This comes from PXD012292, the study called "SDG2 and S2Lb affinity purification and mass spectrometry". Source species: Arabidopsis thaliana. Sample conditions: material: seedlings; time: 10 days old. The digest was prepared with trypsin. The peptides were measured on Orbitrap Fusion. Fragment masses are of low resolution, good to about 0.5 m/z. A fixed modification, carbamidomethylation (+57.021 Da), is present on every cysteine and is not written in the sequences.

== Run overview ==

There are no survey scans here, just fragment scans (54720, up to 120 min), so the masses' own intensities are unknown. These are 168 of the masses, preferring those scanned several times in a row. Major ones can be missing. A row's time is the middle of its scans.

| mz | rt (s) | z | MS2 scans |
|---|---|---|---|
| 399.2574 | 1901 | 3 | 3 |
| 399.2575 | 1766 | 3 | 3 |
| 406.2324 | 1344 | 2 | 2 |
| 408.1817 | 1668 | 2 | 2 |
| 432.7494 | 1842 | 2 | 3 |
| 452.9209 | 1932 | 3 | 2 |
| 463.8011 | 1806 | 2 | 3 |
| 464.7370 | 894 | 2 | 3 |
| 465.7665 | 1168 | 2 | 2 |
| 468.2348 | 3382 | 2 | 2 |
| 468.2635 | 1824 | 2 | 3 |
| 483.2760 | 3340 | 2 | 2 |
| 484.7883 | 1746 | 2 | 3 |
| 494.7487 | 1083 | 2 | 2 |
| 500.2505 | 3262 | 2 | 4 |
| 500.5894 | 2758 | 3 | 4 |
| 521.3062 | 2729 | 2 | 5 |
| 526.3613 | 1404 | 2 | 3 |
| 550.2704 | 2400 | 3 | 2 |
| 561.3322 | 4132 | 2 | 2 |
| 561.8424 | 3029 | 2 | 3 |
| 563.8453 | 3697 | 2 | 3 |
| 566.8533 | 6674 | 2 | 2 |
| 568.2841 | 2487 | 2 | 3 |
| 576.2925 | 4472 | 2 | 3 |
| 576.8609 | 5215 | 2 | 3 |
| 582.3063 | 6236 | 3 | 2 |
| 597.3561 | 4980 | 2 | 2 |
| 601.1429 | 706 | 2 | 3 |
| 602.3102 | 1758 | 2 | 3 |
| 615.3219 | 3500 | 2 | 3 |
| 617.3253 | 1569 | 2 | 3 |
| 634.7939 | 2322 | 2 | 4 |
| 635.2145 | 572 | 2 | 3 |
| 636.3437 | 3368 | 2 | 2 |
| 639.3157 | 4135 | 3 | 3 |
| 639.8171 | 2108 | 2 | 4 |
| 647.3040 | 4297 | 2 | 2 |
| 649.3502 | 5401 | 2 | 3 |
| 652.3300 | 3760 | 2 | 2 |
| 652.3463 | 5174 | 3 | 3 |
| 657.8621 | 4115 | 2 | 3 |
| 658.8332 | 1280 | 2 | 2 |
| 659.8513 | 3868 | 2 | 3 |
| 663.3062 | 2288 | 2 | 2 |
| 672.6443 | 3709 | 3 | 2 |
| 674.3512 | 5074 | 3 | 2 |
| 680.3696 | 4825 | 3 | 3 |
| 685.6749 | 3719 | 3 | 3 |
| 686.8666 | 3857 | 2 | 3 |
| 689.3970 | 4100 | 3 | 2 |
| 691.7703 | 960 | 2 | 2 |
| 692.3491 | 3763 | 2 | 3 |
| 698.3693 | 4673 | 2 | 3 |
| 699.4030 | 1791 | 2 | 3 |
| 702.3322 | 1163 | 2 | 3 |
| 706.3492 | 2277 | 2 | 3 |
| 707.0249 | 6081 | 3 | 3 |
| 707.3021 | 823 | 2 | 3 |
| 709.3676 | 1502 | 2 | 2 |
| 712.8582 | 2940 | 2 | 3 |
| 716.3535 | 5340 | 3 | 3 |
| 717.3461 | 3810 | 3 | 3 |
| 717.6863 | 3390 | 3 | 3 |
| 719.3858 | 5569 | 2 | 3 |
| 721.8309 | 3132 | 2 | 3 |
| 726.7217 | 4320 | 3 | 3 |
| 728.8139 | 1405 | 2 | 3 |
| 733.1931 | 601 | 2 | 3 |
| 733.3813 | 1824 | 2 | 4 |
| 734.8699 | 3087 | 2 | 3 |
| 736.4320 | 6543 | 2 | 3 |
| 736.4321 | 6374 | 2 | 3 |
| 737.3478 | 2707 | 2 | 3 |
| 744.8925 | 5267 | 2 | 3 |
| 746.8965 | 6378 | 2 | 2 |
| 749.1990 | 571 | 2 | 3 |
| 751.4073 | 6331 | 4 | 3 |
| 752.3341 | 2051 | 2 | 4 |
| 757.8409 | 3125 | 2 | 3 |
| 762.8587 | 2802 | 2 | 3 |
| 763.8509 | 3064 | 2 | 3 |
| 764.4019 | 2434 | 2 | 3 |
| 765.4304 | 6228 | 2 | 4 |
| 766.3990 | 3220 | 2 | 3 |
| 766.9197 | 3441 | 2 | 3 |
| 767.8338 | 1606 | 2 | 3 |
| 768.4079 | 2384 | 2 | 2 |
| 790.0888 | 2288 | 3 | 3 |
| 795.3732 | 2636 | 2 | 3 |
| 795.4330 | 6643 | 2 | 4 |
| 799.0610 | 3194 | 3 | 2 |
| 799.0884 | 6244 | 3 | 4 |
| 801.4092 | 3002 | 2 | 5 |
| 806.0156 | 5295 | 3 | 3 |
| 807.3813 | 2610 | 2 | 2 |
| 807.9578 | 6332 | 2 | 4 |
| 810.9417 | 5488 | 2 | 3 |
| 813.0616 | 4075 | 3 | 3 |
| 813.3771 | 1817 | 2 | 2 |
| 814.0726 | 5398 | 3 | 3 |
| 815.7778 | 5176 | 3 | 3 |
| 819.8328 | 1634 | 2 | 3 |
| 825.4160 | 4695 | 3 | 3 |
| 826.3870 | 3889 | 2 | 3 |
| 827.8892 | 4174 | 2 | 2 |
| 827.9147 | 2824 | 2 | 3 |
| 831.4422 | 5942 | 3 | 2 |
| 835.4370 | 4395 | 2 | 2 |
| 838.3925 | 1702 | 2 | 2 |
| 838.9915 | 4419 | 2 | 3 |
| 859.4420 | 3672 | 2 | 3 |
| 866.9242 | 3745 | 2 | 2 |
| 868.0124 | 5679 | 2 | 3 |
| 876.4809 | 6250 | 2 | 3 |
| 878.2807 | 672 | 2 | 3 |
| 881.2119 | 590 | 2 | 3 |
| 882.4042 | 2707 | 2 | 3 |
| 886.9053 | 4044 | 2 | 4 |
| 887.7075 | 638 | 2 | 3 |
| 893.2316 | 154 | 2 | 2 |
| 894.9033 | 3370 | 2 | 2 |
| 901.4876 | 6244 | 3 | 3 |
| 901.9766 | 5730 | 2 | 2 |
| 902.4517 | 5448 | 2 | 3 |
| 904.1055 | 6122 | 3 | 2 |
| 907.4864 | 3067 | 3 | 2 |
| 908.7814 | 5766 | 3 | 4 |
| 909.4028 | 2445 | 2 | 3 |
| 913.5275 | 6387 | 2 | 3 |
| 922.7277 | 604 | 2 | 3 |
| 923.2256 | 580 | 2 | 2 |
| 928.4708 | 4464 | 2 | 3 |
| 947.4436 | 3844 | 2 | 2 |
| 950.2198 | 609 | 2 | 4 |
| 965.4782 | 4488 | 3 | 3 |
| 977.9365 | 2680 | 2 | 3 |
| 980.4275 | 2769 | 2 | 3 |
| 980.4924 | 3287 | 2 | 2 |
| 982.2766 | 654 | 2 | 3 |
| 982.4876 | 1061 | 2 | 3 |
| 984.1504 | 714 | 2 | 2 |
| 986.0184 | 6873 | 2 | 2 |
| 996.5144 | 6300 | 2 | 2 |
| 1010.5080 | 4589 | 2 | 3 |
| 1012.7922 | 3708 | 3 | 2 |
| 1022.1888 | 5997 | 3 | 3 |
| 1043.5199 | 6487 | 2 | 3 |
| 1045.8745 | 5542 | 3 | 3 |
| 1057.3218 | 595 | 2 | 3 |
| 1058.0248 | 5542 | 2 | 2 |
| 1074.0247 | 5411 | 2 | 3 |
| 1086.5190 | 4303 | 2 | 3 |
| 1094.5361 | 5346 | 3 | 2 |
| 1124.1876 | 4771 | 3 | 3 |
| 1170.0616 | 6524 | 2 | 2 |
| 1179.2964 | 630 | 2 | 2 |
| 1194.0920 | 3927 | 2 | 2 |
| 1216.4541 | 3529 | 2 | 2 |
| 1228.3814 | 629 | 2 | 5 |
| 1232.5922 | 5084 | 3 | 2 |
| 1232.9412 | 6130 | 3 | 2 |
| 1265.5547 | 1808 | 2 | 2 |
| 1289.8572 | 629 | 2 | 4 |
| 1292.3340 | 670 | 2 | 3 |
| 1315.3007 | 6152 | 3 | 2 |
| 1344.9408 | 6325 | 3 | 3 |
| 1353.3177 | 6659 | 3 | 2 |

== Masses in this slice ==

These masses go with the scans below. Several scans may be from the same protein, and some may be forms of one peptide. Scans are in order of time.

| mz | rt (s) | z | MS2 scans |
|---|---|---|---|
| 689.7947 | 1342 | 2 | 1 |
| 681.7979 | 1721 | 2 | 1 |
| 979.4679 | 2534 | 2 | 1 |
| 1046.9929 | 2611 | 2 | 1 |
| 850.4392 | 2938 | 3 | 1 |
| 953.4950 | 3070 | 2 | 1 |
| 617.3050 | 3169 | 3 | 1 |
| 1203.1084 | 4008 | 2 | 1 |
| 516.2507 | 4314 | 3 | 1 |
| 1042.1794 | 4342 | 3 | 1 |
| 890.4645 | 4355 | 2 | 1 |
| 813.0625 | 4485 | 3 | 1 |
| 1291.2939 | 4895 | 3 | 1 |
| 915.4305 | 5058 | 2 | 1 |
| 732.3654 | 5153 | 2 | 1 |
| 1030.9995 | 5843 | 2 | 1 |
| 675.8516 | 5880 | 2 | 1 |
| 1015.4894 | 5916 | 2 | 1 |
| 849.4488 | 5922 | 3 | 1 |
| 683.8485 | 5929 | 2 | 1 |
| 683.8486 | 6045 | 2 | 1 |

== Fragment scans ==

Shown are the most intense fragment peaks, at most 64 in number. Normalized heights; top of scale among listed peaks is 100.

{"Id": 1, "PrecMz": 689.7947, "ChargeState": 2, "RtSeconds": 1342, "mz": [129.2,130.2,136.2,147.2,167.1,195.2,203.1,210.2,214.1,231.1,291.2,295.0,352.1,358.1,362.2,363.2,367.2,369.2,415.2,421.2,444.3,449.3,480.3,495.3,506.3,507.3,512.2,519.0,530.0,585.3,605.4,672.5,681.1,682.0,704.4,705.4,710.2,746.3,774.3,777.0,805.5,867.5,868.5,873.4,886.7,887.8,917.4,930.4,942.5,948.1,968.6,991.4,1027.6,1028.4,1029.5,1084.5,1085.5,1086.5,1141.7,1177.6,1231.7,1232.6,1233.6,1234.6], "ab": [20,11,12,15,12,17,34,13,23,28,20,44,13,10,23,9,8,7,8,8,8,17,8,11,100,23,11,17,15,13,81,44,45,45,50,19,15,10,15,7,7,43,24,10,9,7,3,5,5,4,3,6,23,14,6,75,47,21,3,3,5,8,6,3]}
Proposed sequence: M(ox)M(ox)GCYVVGSAGSK
Assignment confidence: 99%
Runners-up: n/a
From: NADPH-dependent oxidoreductase 2-alkenal reductase (AER, Q39172) (or a close relative)
Identified fragments: {"y1-H2O": 129.2, "imm(Y)": 136.2, "y1": 147.2, "y3": 291.2, "b2": 295.0, "b3": 352.1, "y4": 362.2, "y5": 449.3, "y6": 506.3, "y6 isotope": 507.3, "b4": 512.2, "y7": 605.4, "precursor-H2O++": 681.1, "y8": 704.4, "y8 isotope": 705.4, "a6": 746.3, "b6": 774.3, "y9": 867.5, "y9 isotope": 868.5, "b7": 873.4, "b8": 930.4, "y10": 1027.6, "y10 isotope": 1028.4, "y11": 1084.5, "y11 isotope": 1085.5, "y12": 1231.7, "b12": 1232.6, "b12 isotope": 1233.6}

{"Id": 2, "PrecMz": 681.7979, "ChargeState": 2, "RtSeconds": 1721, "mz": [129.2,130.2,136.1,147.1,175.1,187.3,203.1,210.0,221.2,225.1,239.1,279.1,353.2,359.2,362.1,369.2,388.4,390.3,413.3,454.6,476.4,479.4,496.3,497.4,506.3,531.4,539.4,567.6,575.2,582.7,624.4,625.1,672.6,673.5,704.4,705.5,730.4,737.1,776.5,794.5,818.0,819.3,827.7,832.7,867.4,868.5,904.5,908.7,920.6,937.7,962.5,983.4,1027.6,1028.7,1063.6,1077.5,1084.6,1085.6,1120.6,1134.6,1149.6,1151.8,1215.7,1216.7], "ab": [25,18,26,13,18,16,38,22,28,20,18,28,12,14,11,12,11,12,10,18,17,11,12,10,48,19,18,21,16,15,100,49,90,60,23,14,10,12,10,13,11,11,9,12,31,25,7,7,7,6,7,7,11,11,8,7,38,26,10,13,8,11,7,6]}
Relative to scan 1, the neutral mass is about 15.99 Da lighter. Recurring here: scan 1's y1, y4, y6, y8, y9, y10 and y11. Shifted by that mass: scan 1's b2 to 279.1, b4 to 496.3.
Proposed sequence: MM(ox)GCYVVGSAGSK
Assignment confidence: 65%
Runners-up: M(ox)MGCYVVGSAGSK, probability 35%
From: NADPH-dependent oxidoreductase 2-alkenal reductase (AER, Q39172) (or a close relative)
Identified fragments, taking the likeliest candidate: {"y1-H2O": 129.2, "imm(Y)": 136.1, "y1": 147.1, "b2": 279.1, "y4": 362.1, "b4": 496.3, "y6": 506.3, "precursor-H2O++": 672.6, "y8": 704.4, "y9": 867.4, "b9-H2O": 983.4, "y10": 1027.6, "y11": 1084.6, "y11 isotope": 1085.6}

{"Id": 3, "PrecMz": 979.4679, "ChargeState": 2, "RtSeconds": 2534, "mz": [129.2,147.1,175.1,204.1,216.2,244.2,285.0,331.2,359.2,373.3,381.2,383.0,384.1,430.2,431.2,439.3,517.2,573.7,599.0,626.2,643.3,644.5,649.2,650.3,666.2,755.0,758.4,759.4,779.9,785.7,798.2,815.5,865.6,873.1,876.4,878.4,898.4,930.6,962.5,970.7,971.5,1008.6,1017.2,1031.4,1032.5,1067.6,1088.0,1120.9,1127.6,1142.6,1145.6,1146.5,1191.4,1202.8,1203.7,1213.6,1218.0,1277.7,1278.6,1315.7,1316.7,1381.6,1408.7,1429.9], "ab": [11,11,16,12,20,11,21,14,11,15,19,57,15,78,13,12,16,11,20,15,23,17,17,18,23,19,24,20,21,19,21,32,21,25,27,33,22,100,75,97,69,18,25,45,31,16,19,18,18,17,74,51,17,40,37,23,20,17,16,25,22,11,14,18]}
Proposed sequence: LDENGNGLNTN(deam)GGGTIGPTR
Assignment confidence: 98%
Runners-up: n/a
From: UBP1-associated protein 2C (UBA2C, Q9LKA4)
Identified fragments: {"y1": 175.1, "y3": 373.3, "y4": 430.2, "y4 isotope": 431.2, "b6": 643.3, "y8": 758.4, "y9": 815.5, "y18++": 865.6, "y10": 930.6, "precursor-H2O++": 970.7, "y11": 1031.4, "y11 isotope": 1032.5, "y12-H2O": 1127.6, "y12": 1145.6, "y12 isotope": 1146.5, "y14": 1315.7, "y14 isotope": 1316.7, "y15": 1429.9}

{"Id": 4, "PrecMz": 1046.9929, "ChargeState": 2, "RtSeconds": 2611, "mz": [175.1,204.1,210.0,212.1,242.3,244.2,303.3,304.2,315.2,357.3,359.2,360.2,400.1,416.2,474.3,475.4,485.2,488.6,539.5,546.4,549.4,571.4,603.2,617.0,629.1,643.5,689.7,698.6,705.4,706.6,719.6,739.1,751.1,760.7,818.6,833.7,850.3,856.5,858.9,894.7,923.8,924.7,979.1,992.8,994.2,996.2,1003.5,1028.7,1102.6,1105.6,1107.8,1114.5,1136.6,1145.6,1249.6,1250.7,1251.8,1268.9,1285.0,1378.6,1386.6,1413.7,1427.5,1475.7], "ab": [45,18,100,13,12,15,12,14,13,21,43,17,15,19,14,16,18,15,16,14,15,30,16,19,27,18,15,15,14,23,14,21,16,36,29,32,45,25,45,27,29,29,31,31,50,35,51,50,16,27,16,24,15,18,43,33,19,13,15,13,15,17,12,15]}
Proposed sequence: LDQAGPVYFVSGTEGHCQK
Assignment confidence: 99%
Runners-up: n/a
From: Early nodulin-like protein 15 (ENODL15, Q9SZ51)
Identified fragments: {"b3": 357.3, "a4": 400.1, "b5": 485.2, "y5": 629.1, "y15++": 833.7, "y9": 1003.5, "y10": 1102.6, "y11": 1249.6, "y11 isotope": 1250.7}

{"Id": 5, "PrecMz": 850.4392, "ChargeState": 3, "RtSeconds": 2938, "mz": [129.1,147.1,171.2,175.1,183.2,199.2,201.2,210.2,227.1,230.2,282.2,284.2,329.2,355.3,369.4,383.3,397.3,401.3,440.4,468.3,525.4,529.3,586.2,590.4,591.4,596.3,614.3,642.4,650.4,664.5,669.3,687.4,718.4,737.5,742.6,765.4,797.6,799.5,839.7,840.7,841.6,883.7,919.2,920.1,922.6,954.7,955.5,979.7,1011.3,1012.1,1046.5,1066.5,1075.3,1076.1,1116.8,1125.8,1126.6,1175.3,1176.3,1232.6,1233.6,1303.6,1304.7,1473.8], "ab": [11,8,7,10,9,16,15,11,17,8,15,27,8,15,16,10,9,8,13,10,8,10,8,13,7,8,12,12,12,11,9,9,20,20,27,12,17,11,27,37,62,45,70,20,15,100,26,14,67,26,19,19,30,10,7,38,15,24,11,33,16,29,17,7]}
Proposed sequence: VTVTQLAASGNQGTGSQIADISM(ox)RK
Assignment confidence: 90%
Runners-up: n/a
From: UBP1-associated protein 2C (UBA2C, Q9LKA4)
Identified fragments: {"y1-H2O": 129.1, "y1": 147.1, "b2-H2O": 183.2, "b2": 201.2, "b3-H2O": 282.2, "b4-H2O or y6++": 383.3, "b4": 401.3, "b5": 529.3, "b12++": 586.2, "b13++ or a6": 614.3, "b6": 642.4, "y5": 650.4, "y6": 765.4, "y16++": 839.7, "y17++": 883.7, "y18++": 919.2, "y19++": 954.7, "y20++": 1011.3, "y21++": 1075.3, "y22-H2O++": 1116.8, "y22++": 1125.8, "y23++": 1175.3}

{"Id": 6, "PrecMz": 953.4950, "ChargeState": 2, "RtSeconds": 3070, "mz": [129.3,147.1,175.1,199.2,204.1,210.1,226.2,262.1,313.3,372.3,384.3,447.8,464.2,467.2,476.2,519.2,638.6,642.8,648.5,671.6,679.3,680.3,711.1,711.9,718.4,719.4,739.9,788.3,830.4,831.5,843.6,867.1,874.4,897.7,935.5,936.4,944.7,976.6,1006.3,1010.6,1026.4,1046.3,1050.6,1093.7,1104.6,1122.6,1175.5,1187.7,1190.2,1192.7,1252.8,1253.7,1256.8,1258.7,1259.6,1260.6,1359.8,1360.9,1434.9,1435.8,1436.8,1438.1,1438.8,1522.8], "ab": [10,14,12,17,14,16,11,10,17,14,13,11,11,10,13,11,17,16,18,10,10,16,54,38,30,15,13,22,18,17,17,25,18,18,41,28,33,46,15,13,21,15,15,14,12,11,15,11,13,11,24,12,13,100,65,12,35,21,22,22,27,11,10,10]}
Proposed sequence: LAQAYTPGQPIQGYGVSR
Assignment confidence: 99%
Runners-up: n/a
From: NADPH-dependent oxidoreductase 2-alkenal reductase (AER, Q39172)
Identified fragments: {"y1": 175.1, "y2": 262.1, "b3": 313.3, "b4": 384.3, "b6": 648.5, "precursor-H2O++": 944.7, "y9": 976.6, "b10-NH3": 1010.6, "y10": 1104.6, "y12": 1258.7, "y12 isotope": 1259.6, "y13": 1359.8, "y13 isotope": 1360.9, "y14": 1522.8}

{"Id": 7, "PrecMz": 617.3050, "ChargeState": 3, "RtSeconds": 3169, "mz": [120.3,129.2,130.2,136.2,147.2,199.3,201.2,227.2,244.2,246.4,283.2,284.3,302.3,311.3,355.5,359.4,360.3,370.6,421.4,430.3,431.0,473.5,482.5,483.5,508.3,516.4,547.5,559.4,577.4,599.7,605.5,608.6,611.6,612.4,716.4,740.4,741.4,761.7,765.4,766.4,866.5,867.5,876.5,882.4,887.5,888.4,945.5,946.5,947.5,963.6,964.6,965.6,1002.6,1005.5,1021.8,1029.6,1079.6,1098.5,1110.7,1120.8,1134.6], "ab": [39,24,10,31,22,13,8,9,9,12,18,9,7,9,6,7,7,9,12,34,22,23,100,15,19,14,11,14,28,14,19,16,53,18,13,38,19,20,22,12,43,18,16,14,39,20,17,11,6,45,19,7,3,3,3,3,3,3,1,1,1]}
Proposed sequence: YFKGEDFPTENYIVK
Assignment confidence: 95%
Runners-up: n/a
From: Formate dehydrogenase, chloroplastic/mitochondrial (FDH1, Q9S7E4)
Identified fragments: {"imm(F)": 120.3, "y1-H2O": 129.2, "imm(Y)": 136.2, "y1": 147.2, "y2": 246.4, "a2": 283.2, "b2": 311.3, "y3": 359.4, "b6++": 370.6, "y8-H2O++": 473.5, "y8++": 482.5, "precursor-H2O+++": 611.6, "b6": 740.4, "b6 isotope": 741.4, "y13-H2O++": 761.7, "y6": 765.4, "y6 isotope": 766.4, "y7": 866.5, "y7 isotope": 867.5, "b7": 887.5, "b7 isotope": 888.4, "y8-H2O": 945.5, "y8-H2O isotope": 946.5, "y8": 963.6, "y8 isotope": 964.6, "y9": 1110.7}

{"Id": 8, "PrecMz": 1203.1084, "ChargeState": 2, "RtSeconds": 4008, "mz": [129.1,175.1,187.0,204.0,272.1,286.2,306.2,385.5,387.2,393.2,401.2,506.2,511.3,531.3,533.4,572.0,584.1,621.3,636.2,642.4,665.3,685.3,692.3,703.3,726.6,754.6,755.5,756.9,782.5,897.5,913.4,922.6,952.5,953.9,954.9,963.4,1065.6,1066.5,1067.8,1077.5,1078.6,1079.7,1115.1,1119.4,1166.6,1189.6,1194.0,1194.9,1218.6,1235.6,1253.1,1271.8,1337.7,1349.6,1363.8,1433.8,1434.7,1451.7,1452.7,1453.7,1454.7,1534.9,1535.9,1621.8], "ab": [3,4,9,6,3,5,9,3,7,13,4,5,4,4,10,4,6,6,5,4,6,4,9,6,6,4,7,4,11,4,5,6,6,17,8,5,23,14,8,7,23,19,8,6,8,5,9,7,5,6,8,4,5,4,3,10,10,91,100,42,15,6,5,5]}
Relative to scan 5, this peptide measures about 144.09 Da lighter. Recurring here: that scan's b4 and b6. Moved by the same mass: scan 5's y5 to 506.2 (y4 here), y6 to 621.3 (y5 here).
Proposed sequence: VTVTQLAASGNQGTGSQIADISMR
Assignment confidence: 90%
Runners-up: n/a
From: UBP1-associated protein 2C (UBA2C, Q9LKA4)
Identified fragments: {"y1": 175.1, "a3": 272.1, "y2": 306.2, "y3": 393.2, "b4": 401.2, "y4": 506.2, "b5-H2O": 511.3, "y5": 621.3, "b6": 642.4, "a7": 685.3, "y6": 692.3, "y10": 1077.5, "precursor-H2O++": 1194.0, "y12-NH3": 1218.6, "y12": 1235.6, "y13": 1363.8, "y15": 1534.9, "y15 isotope": 1535.9, "y16": 1621.8}

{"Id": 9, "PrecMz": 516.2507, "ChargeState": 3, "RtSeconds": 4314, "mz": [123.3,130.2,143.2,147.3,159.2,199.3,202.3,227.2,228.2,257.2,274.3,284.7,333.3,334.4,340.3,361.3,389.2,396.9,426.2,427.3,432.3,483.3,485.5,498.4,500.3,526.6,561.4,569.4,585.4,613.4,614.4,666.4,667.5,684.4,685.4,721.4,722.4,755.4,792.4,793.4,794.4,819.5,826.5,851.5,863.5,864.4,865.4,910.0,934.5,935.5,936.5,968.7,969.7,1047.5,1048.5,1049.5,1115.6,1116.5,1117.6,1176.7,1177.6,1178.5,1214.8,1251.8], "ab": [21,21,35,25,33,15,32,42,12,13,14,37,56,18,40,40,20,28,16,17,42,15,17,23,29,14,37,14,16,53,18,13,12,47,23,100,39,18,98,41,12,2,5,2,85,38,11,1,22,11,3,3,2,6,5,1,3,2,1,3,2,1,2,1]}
Proposed sequence: WSPELAAACEVWK
Assignment confidence: 99%
Runners-up: n/a
From: Ribulose bisphosphate carboxylase large chain (rbcL, O03042)
Identified fragments: {"y1-NH3": 130.2, "y1": 147.3, "imm(W)": 159.2, "b2": 274.3, "y2": 333.3, "y5++": 361.3, "y6++": 396.9, "y3": 432.3, "b4-NH3": 483.3, "b4": 500.3, "y4": 561.4, "a5": 585.4, "b5": 613.4, "b5 isotope": 614.4, "b6-H2O": 666.4, "b6": 684.4, "b6 isotope": 685.4, "y5": 721.4, "y5 isotope": 722.4, "b7": 755.4, "y6": 792.4, "y6 isotope": 793.4, "b8": 826.5, "y7": 863.5, "y7 isotope": 864.4, "y8": 934.5, "y8 isotope": 935.5, "y9": 1047.5, "b10": 1115.6, "b10 isotope": 1116.5, "y10": 1176.7, "y10 isotope": 1177.6}

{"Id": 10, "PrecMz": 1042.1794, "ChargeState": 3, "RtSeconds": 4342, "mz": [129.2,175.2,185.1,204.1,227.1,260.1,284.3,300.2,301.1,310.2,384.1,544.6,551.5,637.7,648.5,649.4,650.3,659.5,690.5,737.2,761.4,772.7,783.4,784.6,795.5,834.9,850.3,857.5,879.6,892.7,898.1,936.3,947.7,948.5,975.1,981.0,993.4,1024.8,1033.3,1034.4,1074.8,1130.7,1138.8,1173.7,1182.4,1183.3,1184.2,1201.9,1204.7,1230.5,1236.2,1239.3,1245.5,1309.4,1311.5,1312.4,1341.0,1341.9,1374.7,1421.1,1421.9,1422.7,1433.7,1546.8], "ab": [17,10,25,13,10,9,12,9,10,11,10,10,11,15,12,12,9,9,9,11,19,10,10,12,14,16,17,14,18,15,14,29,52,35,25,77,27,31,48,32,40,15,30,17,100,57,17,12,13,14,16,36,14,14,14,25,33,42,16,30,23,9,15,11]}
Proposed sequence: IAVCGM(ox)ISQYNLENQEGVHN(deam)LSNIIYK
Assignment confidence: 55%
Runners-up: IAVCGM(ox)ISQYN(deam)LENQEGVHNLSNIIYK, probability 15%; IAVCGM(ox)ISQYNLEN(deam)QEGVHNLSNIIYK, probability 15%
From: NADPH-dependent oxidoreductase 2-alkenal reductase (AER, Q39172) (or a close relative)
Identified fragments, taking the likeliest candidate: {"b2": 185.1, "b3": 284.3, "y2": 310.2, "b6": 648.5, "y6": 737.2, "b7": 761.4, "y7": 850.3, "y16++": 936.3, "y24+++": 947.7, "y25+++": 981.0, "y17++": 993.4, "y18++": 1074.8, "y20-H2O++": 1173.7, "y20++": 1182.4, "y10": 1201.9, "y21++": 1239.3, "y23++": 1341.0, "y24++": 1421.1}

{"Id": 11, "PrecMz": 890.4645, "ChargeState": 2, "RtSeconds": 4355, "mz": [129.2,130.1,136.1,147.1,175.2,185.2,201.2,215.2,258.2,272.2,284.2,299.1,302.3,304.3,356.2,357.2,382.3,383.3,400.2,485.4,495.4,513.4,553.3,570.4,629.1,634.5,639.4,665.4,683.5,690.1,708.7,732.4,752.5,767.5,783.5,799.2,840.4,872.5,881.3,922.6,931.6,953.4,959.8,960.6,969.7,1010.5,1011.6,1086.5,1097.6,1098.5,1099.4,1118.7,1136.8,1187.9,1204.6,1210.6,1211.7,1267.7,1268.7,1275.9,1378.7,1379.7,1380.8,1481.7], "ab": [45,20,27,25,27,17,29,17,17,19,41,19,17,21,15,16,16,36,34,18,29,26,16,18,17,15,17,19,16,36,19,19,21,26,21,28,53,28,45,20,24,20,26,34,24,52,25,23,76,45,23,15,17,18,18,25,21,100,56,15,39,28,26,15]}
Proposed sequence: GLQTLGLSGLGSSTGFER
Assignment confidence: 99%
Runners-up: n/a
From: AT3g61540/F2A19_140 (F2A19.140, Q9M314)
Identified fragments: {"y1": 175.2, "b3": 299.1, "y2": 304.3, "b4-H2O": 382.3, "b4-NH3": 383.3, "b4": 400.2, "a5": 485.4, "b5-H2O": 495.4, "b5": 513.4, "b6-NH3": 553.3, "b6": 570.4, "y13++": 634.5, "b7-H2O": 665.4, "b7": 683.5, "b8-H2O": 752.5, "y7": 783.5, "y8": 840.4, "precursor-H2O++": 881.3, "b10-H2O": 922.6, "y9": 953.4, "y10": 1010.5, "y10 isotope": 1011.6, "y11": 1097.6, "y11 isotope": 1098.5, "y12": 1210.6, "y12 isotope": 1211.7, "y13": 1267.7, "y13 isotope": 1268.7, "y14": 1380.8, "y15": 1481.7}

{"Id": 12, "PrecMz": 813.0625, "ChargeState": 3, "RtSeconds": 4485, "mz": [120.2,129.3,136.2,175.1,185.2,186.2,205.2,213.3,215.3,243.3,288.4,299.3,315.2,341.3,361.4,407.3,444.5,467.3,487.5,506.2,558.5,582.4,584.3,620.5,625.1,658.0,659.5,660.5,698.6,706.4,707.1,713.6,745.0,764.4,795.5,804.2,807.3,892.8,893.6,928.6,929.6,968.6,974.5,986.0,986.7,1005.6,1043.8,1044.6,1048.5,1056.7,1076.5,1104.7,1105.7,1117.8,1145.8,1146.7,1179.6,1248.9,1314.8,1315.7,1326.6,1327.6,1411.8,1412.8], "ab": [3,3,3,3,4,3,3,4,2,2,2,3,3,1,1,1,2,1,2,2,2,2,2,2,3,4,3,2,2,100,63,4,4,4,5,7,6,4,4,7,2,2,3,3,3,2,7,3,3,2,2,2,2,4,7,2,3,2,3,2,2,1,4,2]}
Proposed sequence: FGFDDAFNYKEESDLTAALKR
Assignment confidence: 90%
Runners-up: n/a
From: NADPH-dependent oxidoreductase 2-alkenal reductase (AER, Q39172)
Identified fragments: {"imm(Y)": 136.2, "y1": 175.1, "b2": 205.2, "y5": 558.5, "precursor-H2O+++": 807.3, "y16++": 928.6, "y9": 974.5, "y17++": 986.0, "y18++": 1043.8, "y20++": 1145.8}

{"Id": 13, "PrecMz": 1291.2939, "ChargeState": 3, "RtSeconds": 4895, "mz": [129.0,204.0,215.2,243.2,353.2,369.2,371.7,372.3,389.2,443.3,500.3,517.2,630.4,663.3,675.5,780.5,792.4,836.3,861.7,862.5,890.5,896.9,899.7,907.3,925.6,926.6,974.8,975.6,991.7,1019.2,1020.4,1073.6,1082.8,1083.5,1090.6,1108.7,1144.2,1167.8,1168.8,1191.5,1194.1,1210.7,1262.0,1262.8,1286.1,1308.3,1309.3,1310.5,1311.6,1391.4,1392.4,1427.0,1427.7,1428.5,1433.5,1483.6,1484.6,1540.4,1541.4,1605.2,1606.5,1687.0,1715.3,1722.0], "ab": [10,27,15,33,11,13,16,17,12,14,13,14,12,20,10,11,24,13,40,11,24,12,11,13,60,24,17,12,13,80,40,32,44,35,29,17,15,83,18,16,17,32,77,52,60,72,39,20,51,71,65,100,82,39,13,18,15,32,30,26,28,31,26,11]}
Proposed sequence: LEEAGYEN(deam)IACVTSGLQSVKPGTFESVGSTELQNAGK
Assignment confidence: 40%
Runners-up: LEEAGYENIACVTSGLQ(deam)SVKPGTFESVGSTELQNAGK, probability 10%; LEEAGYENIACVTSGLQSVKPGTFESVGSTELQNAGK selected as M+1, probability 10%
From: Rhodanese-like domain-containing protein 9, chloroplastic (STR9, O48529), if the peptide is right
Identified fragments, taking the likeliest candidate: {"y2": 204.0, "a2": 215.2, "b2": 243.2, "b3": 372.3, "y4": 389.2, "b4": 443.3, "b5": 500.3, "y5": 517.2, "y6": 630.4, "b6": 663.3, "b7": 792.4, "y17++": 861.7, "b8-NH3": 890.5, "b8": 907.3, "y18++": 925.6, "y19++": 974.8, "y21-H2O++ or b10-H2O": 1073.6, "y21++": 1082.8, "b22-H2O++ or y33+++": 1144.2, "y23++ or y34+++": 1167.8, "y35+++": 1210.7, "y25++": 1262.0, "y26++": 1311.6, "y27++": 1391.4, "y28++": 1427.0, "b13-H2O": 1433.5, "y29++": 1483.6, "y31++": 1605.2, "y32++": 1687.0, "y33++": 1715.3, "y17": 1722.0}

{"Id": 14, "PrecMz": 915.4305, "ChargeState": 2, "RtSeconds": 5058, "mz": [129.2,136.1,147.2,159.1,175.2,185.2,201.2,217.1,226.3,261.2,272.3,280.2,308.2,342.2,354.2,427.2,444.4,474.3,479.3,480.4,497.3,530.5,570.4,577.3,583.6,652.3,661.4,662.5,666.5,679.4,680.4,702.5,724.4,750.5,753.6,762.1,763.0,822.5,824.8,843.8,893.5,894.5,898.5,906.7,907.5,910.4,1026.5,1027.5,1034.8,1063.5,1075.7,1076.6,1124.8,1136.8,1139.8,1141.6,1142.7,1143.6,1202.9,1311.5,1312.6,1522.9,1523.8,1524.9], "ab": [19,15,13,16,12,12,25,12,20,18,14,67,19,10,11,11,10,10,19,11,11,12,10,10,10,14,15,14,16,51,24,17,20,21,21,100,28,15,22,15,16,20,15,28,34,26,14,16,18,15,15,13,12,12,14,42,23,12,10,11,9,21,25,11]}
Proposed sequence: CFPNGIDIYFENVGGK
Assignment confidence: 90%
Runners-up: n/a
From: NADPH-dependent oxidoreductase 2-alkenal reductase (AER, Q39172)
Identified fragments: {"y1-H2O": 129.2, "imm(Y)": 136.1, "y1": 147.2, "y3": 261.2, "a2": 280.2, "b2": 308.2, "y5": 474.3, "a6": 661.4, "y7": 750.5, "y14++": 762.1, "precursor-H2O++": 906.7, "y9": 1026.5, "b9-NH3": 1063.5, "y10": 1141.6, "y10 isotope": 1142.7, "y14": 1522.9}

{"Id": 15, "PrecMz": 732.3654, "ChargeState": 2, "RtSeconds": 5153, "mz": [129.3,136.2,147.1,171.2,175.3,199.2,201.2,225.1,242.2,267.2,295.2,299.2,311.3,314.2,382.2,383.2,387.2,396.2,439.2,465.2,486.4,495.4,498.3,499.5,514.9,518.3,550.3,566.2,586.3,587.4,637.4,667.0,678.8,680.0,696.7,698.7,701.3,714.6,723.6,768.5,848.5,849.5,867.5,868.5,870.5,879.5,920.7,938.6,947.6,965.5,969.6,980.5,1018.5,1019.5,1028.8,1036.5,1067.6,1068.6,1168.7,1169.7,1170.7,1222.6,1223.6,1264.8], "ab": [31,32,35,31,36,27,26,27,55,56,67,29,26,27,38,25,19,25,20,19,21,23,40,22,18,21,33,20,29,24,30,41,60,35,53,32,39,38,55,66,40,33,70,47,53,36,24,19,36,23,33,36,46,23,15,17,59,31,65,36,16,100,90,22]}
Proposed sequence: IQGFAVFDFYEK
Assignment confidence: 99%
Runners-up: n/a
From: a variant or close relative of NADPH-dependent oxidoreductase 2-alkenal reductase (AER, Q39172)
Identified fragments: {"imm(Y)": 136.2, "y1": 147.1, "b2-NH3": 225.1, "b2": 242.2, "b3": 299.2, "y3": 439.2, "y7-H2O++": 465.2, "y4": 586.3, "y5": 701.3, "precursor-H2O++": 723.6, "y6": 848.5, "y7": 947.6, "y8": 1018.5, "y8 isotope": 1019.5, "y10": 1222.6, "y10 isotope": 1223.6}

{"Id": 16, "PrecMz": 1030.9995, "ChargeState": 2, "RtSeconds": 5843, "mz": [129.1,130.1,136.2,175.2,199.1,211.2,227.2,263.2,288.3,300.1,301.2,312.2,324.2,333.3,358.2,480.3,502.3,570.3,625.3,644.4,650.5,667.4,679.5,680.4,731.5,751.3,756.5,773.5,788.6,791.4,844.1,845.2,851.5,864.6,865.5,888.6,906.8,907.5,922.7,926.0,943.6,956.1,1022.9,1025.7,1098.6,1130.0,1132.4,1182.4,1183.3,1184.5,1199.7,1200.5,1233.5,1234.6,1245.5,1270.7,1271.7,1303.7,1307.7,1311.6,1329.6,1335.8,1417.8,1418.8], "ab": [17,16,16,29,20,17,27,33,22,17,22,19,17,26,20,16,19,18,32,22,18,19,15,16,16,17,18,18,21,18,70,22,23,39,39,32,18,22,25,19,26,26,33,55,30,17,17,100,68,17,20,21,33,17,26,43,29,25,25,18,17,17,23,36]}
Proposed sequence: FGQPDVFAYNALINGFCK
Assignment confidence: 90%
Runners-up: n/a
From: Pentatricopeptide repeat-containing protein At3g04760, chloroplastic (At3g04760, Q9SR00)
Identified fragments: {"y1-H2O": 129.1, "imm(Y)": 136.2, "b3": 333.3, "y5": 625.3, "b6": 644.4, "b7-H2O": 773.5, "b7": 791.4, "y7": 851.5, "y8": 922.7, "precursor-NH3++": 1022.9, "b9": 1025.7, "y10": 1199.7, "y11": 1270.7, "y11 isotope": 1271.7, "y12": 1417.8, "b13-H2O": 1418.8}

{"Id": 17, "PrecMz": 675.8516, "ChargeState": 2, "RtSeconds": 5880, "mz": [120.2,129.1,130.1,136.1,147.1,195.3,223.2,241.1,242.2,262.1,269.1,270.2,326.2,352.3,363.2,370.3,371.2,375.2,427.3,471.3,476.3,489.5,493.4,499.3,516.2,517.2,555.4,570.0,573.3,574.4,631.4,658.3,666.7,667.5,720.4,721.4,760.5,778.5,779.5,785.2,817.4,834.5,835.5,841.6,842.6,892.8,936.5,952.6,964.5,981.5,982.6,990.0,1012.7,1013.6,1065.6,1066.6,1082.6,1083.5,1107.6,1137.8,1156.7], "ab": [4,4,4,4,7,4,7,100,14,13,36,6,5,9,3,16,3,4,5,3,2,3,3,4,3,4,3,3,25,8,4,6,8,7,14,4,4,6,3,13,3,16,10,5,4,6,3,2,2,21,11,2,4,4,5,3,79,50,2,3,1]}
Proposed sequence: (+26)-EITFNFPTIDK
Assignment confidence: 90%
Runners-up: n/a
From: Ribulose bisphosphate carboxylase large chain (rbcL, O03042)
Identified fragments: {"imm(F)": 120.2, "y1-H2O": 129.1, "y1": 147.1, "a2": 241.1, "y2": 262.1, "b2": 269.1, "b3-H2O": 352.3, "b3": 370.3, "b3 isotope": 371.2, "y3": 375.2, "y4": 476.3, "b4-H2O": 499.3, "b4": 517.2, "y5-H2O": 555.4, "y5": 573.3, "y5 isotope": 574.4, "b5": 631.4, "y6": 720.4, "y6 isotope": 721.4, "b6-H2O": 760.5, "b6": 778.5, "b6 isotope": 779.5, "y7-NH3": 817.4, "y7": 834.5, "y7 isotope": 835.5, "y8-NH3": 964.5, "y8": 981.5, "y8 isotope": 982.6, "y9-NH3": 1065.6, "y9-NH3 isotope": 1066.6, "y9": 1082.6, "y9 isotope": 1083.5}

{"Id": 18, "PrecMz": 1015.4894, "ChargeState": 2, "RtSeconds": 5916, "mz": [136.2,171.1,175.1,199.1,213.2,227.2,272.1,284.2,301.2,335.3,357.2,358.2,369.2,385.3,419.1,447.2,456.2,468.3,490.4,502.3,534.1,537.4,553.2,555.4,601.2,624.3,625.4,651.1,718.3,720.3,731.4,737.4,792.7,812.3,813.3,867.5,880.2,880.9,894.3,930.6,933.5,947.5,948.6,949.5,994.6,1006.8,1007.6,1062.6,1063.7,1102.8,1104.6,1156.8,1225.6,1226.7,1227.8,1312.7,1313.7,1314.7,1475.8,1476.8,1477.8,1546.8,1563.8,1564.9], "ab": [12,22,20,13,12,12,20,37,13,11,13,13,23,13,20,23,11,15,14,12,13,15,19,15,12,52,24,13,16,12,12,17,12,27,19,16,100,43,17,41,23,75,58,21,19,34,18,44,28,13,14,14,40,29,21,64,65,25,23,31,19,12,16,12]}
Proposed sequence: GLTPDAYSYDPLIAAFCR
Assignment confidence: 99%
Runners-up: n/a
From: Pentatricopeptide repeat-containing protein At3g04760, chloroplastic (At3g04760, Q9SR00)
Identified fragments: {"imm(Y)": 136.2, "b2": 171.1, "y1": 175.1, "b3": 272.1, "y2": 335.3, "b4": 369.2, "a5": 456.2, "b6-H2O": 537.4, "y4": 553.2, "b6": 555.4, "y5": 624.3, "y5 isotope": 625.4, "b7": 718.3, "y6": 737.4, "y15++": 880.2, "y16++": 930.6, "y8": 947.5, "y8 isotope": 948.6, "precursor-H2O++": 1006.8, "y9": 1062.6, "y9 isotope": 1063.7, "y10": 1225.6, "y10 isotope": 1226.7, "y11": 1312.7, "y11 isotope": 1313.7, "y12": 1475.8, "b14": 1477.8, "y13": 1546.8}

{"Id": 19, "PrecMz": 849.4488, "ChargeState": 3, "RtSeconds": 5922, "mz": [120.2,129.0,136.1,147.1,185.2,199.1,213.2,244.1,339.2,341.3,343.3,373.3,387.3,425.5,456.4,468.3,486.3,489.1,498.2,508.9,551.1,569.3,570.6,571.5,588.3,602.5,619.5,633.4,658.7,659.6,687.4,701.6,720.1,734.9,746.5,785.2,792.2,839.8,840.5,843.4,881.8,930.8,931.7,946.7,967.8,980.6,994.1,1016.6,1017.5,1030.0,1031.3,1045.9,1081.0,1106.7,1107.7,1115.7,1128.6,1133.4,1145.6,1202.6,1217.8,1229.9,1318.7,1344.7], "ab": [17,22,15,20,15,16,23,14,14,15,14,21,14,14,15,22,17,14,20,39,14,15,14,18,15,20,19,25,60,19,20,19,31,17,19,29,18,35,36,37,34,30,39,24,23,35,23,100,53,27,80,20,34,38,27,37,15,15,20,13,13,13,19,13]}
Proposed sequence: LGSEVTVVEFAADIVPAMDGEIRK
Assignment confidence: 90%
Runners-up: n/a
From: Dihydrolipoyl dehydrogenase 2, mitochondrial (LPD2, Q9M5K2)
Identified fragments: {"imm(F)": 120.2, "y1": 147.1, "b4": 387.3, "b5-H2O": 468.3, "b5": 486.3, "y9++": 508.9, "b6-H2O": 569.3, "y16+++": 588.3, "y5 or b12++": 602.5, "precursor-H2O+++": 843.4, "y16++": 881.8, "y17++": 930.8, "y18++": 980.6, "y9": 1016.6, "y9 isotope": 1017.5, "y19++": 1031.3, "y20++": 1081.0, "y10": 1115.7, "y21++": 1145.6, "b13": 1318.7}

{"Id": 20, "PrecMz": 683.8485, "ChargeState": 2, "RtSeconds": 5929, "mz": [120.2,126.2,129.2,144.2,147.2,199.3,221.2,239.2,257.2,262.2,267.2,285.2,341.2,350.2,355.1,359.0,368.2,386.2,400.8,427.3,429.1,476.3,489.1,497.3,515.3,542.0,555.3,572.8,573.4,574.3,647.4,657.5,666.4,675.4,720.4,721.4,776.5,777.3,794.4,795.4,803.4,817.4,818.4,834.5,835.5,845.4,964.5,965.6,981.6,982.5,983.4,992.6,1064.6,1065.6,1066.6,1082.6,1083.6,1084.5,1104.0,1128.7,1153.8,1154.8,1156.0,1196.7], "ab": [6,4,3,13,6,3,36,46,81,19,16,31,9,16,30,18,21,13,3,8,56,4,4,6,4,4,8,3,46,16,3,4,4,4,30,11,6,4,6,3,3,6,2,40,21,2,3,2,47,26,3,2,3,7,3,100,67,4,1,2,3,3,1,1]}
Compared with scan 17, the neutral mass is about 15.99 Da heavier. The peaks in common include that scan's y1, y2, y4, y5, y6, y7, y8 and y9. Moved by the same mass: scan 17's b2 to 285.2, b3 to 386.2, b5 to 647.4, b6 to 794.4.
Proposed sequence: (ac)-EITFNFPTIDK
Assignment confidence: 75%
Runners-up: n/a
From: Ribulose bisphosphate carboxylase large chain (rbcL, O03042), if the peptide is right
Identified fragments: {"imm(F)": 120.2, "y1-H2O": 129.2, "a1": 144.2, "y1": 147.2, "a2": 257.2, "y2": 262.2, "b2-H2O": 267.2, "b2": 285.2, "b3-H2O": 368.2, "b3": 386.2, "y4": 476.3, "b4-H2O": 515.3, "y9++": 542.0, "y5-H2O": 555.3, "y5": 573.4, "y5 isotope": 574.3, "b5": 647.4, "y6": 720.4, "y6 isotope": 721.4, "b6-H2O": 776.5, "b6": 794.4, "b6 isotope": 795.4, "y7-NH3": 817.4, "y7-NH3 isotope": 818.4, "y7": 834.5, "y7 isotope": 835.5, "y8": 981.6, "y8 isotope": 982.5, "b8": 992.6, "y9-H2O": 1064.6, "y9-NH3": 1065.6, "y9-NH3 isotope": 1066.6, "y9": 1082.6, "y9 isotope": 1083.6}

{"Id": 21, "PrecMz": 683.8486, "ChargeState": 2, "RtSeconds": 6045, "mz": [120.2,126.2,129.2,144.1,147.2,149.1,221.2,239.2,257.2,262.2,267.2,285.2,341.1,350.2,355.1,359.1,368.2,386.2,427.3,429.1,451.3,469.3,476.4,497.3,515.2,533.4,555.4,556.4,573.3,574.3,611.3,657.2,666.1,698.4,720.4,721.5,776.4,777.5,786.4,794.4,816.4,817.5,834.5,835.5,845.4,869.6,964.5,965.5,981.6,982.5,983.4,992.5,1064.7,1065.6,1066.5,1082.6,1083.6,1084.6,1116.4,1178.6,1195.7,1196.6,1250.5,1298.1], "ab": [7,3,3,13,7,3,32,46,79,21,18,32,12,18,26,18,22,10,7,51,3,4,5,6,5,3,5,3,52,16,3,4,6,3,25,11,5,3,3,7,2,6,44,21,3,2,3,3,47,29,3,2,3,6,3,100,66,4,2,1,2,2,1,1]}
Compared with scan 17, the neutral mass is about 15.99 Da heavier. Shared peaks include that scan's y1, y2, y4, y5, y6, y7, y8 and y9. Moved by the same mass: scan 17's b2 to 285.2, b3 to 386.2, b4 to 533.4, b6 to 794.4.
Proposed sequence: (ac)-EITFNFPTIDK
Assignment confidence: 85%
Runners-up: n/a
From: Ribulose bisphosphate carboxylase large chain (rbcL, O03042)
Identified fragments: {"imm(F)": 120.2, "a1": 144.1, "y1": 147.2, "a2": 257.2, "y2": 262.2, "b2-H2O": 267.2, "b2": 285.2, "b3-H2O": 368.2, "b3": 386.2, "y4": 476.4, "b4-H2O": 515.2, "b4": 533.4, "y5-H2O": 555.4, "y5": 573.3, "y5 isotope": 574.3, "y6": 720.4, "y6 isotope": 721.5, "b6-H2O": 776.4, "b6": 794.4, "y7-H2O": 816.4, "y7-NH3": 817.5, "y7": 834.5, "y7 isotope": 835.5, "y8": 981.6, "y8 isotope": 982.5, "b8": 992.5, "y9-H2O": 1064.7, "y9-NH3": 1065.6, "y9-NH3 isotope": 1066.5, "y9": 1082.6, "y9 isotope": 1083.6, "y10-NH3": 1178.6, "y10": 1195.7, "y10 isotope": 1196.6}

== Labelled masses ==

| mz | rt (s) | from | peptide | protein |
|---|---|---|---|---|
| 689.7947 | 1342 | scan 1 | M(ox)M(ox)GCYVVGSAGSK | AER (or a close relative) |
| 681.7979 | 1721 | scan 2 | MM(ox)GCYVVGSAGSK (site uncertain) | AER (or a close relative) |
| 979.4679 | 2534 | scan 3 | LDENGNGLNTN(deam)GGGTIGPTR | UBA2C |
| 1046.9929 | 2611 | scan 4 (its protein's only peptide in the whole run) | LDQAGPVYFVSGTEGHCQK | ENODL15 (rests on one peptide) |
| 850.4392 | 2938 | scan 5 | VTVTQLAASGNQGTGSQIADISM(ox)RK | UBA2C |
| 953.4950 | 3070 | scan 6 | LAQAYTPGQPIQGYGVSR | AER |
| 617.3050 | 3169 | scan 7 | YFKGEDFPTENYIVK | FDH1 |
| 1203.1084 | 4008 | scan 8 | VTVTQLAASGNQGTGSQIADISMR | UBA2C |
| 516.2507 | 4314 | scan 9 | WSPELAAACEVWK | rbcL |
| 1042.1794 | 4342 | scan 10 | IAVCGM(ox)ISQYNLENQEGVHN(deam)LSNIIYK (site uncertain) | AER (or a close relative) |
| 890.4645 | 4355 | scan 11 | GLQTLGLSGLGSSTGFER | F2A19.140 |
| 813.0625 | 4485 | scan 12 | FGFDDAFNYKEESDLTAALKR | AER |
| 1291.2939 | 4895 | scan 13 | LEEAGYEN(deam)IACVTSGLQSVKPGTFESVGSTELQNAGK (only a guess) | STR9, if the peptide is right |
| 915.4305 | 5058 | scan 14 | CFPNGIDIYFENVGGK | AER |
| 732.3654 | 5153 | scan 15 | IQGFAVFDFYEK | a variant or close relative of AER |
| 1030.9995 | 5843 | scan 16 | FGQPDVFAYNALINGFCK | At3g04760 |
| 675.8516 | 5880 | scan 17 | (+26)-EITFNFPTIDK | rbcL |
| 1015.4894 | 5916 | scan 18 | GLTPDAYSYDPLIAAFCR | At3g04760 |
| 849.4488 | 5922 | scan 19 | LGSEVTVVEFAADIVPAMDGEIRK | LPD2 |
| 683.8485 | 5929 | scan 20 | (ac)-EITFNFPTIDK (uncertain) | rbcL, if the peptide is right |
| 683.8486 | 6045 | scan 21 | (ac)-EITFNFPTIDK | rbcL |

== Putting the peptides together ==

- Scans 1, 2, 6, 10, 12, 14 and 15: 6 peptides of NADPH-dependent oxidoreductase 2-alkenal reductase (AER, Q39172) or of its close relatives.
- Scans 3, 5 and 8: 3 peptides of UBP1-associated protein 2C (UBA2C, Q9LKA4). These scans cover residues 9-28 and 144-168 of its 404 residues.
- Scans 9, 17 and 21: 2 peptides of Ribulose bisphosphate carboxylase large chain (rbcL, O03042). These scans cover residues 451-474 of its 479 residues. Scan 20 may belong here too.
- Scans 16 and 18: 2 peptides of Pentatricopeptide repeat-containing protein At3g04760, chloroplastic (At3g04760, Q9SR00). These scans cover residues 153-170 and 363-380 of its 602 residues.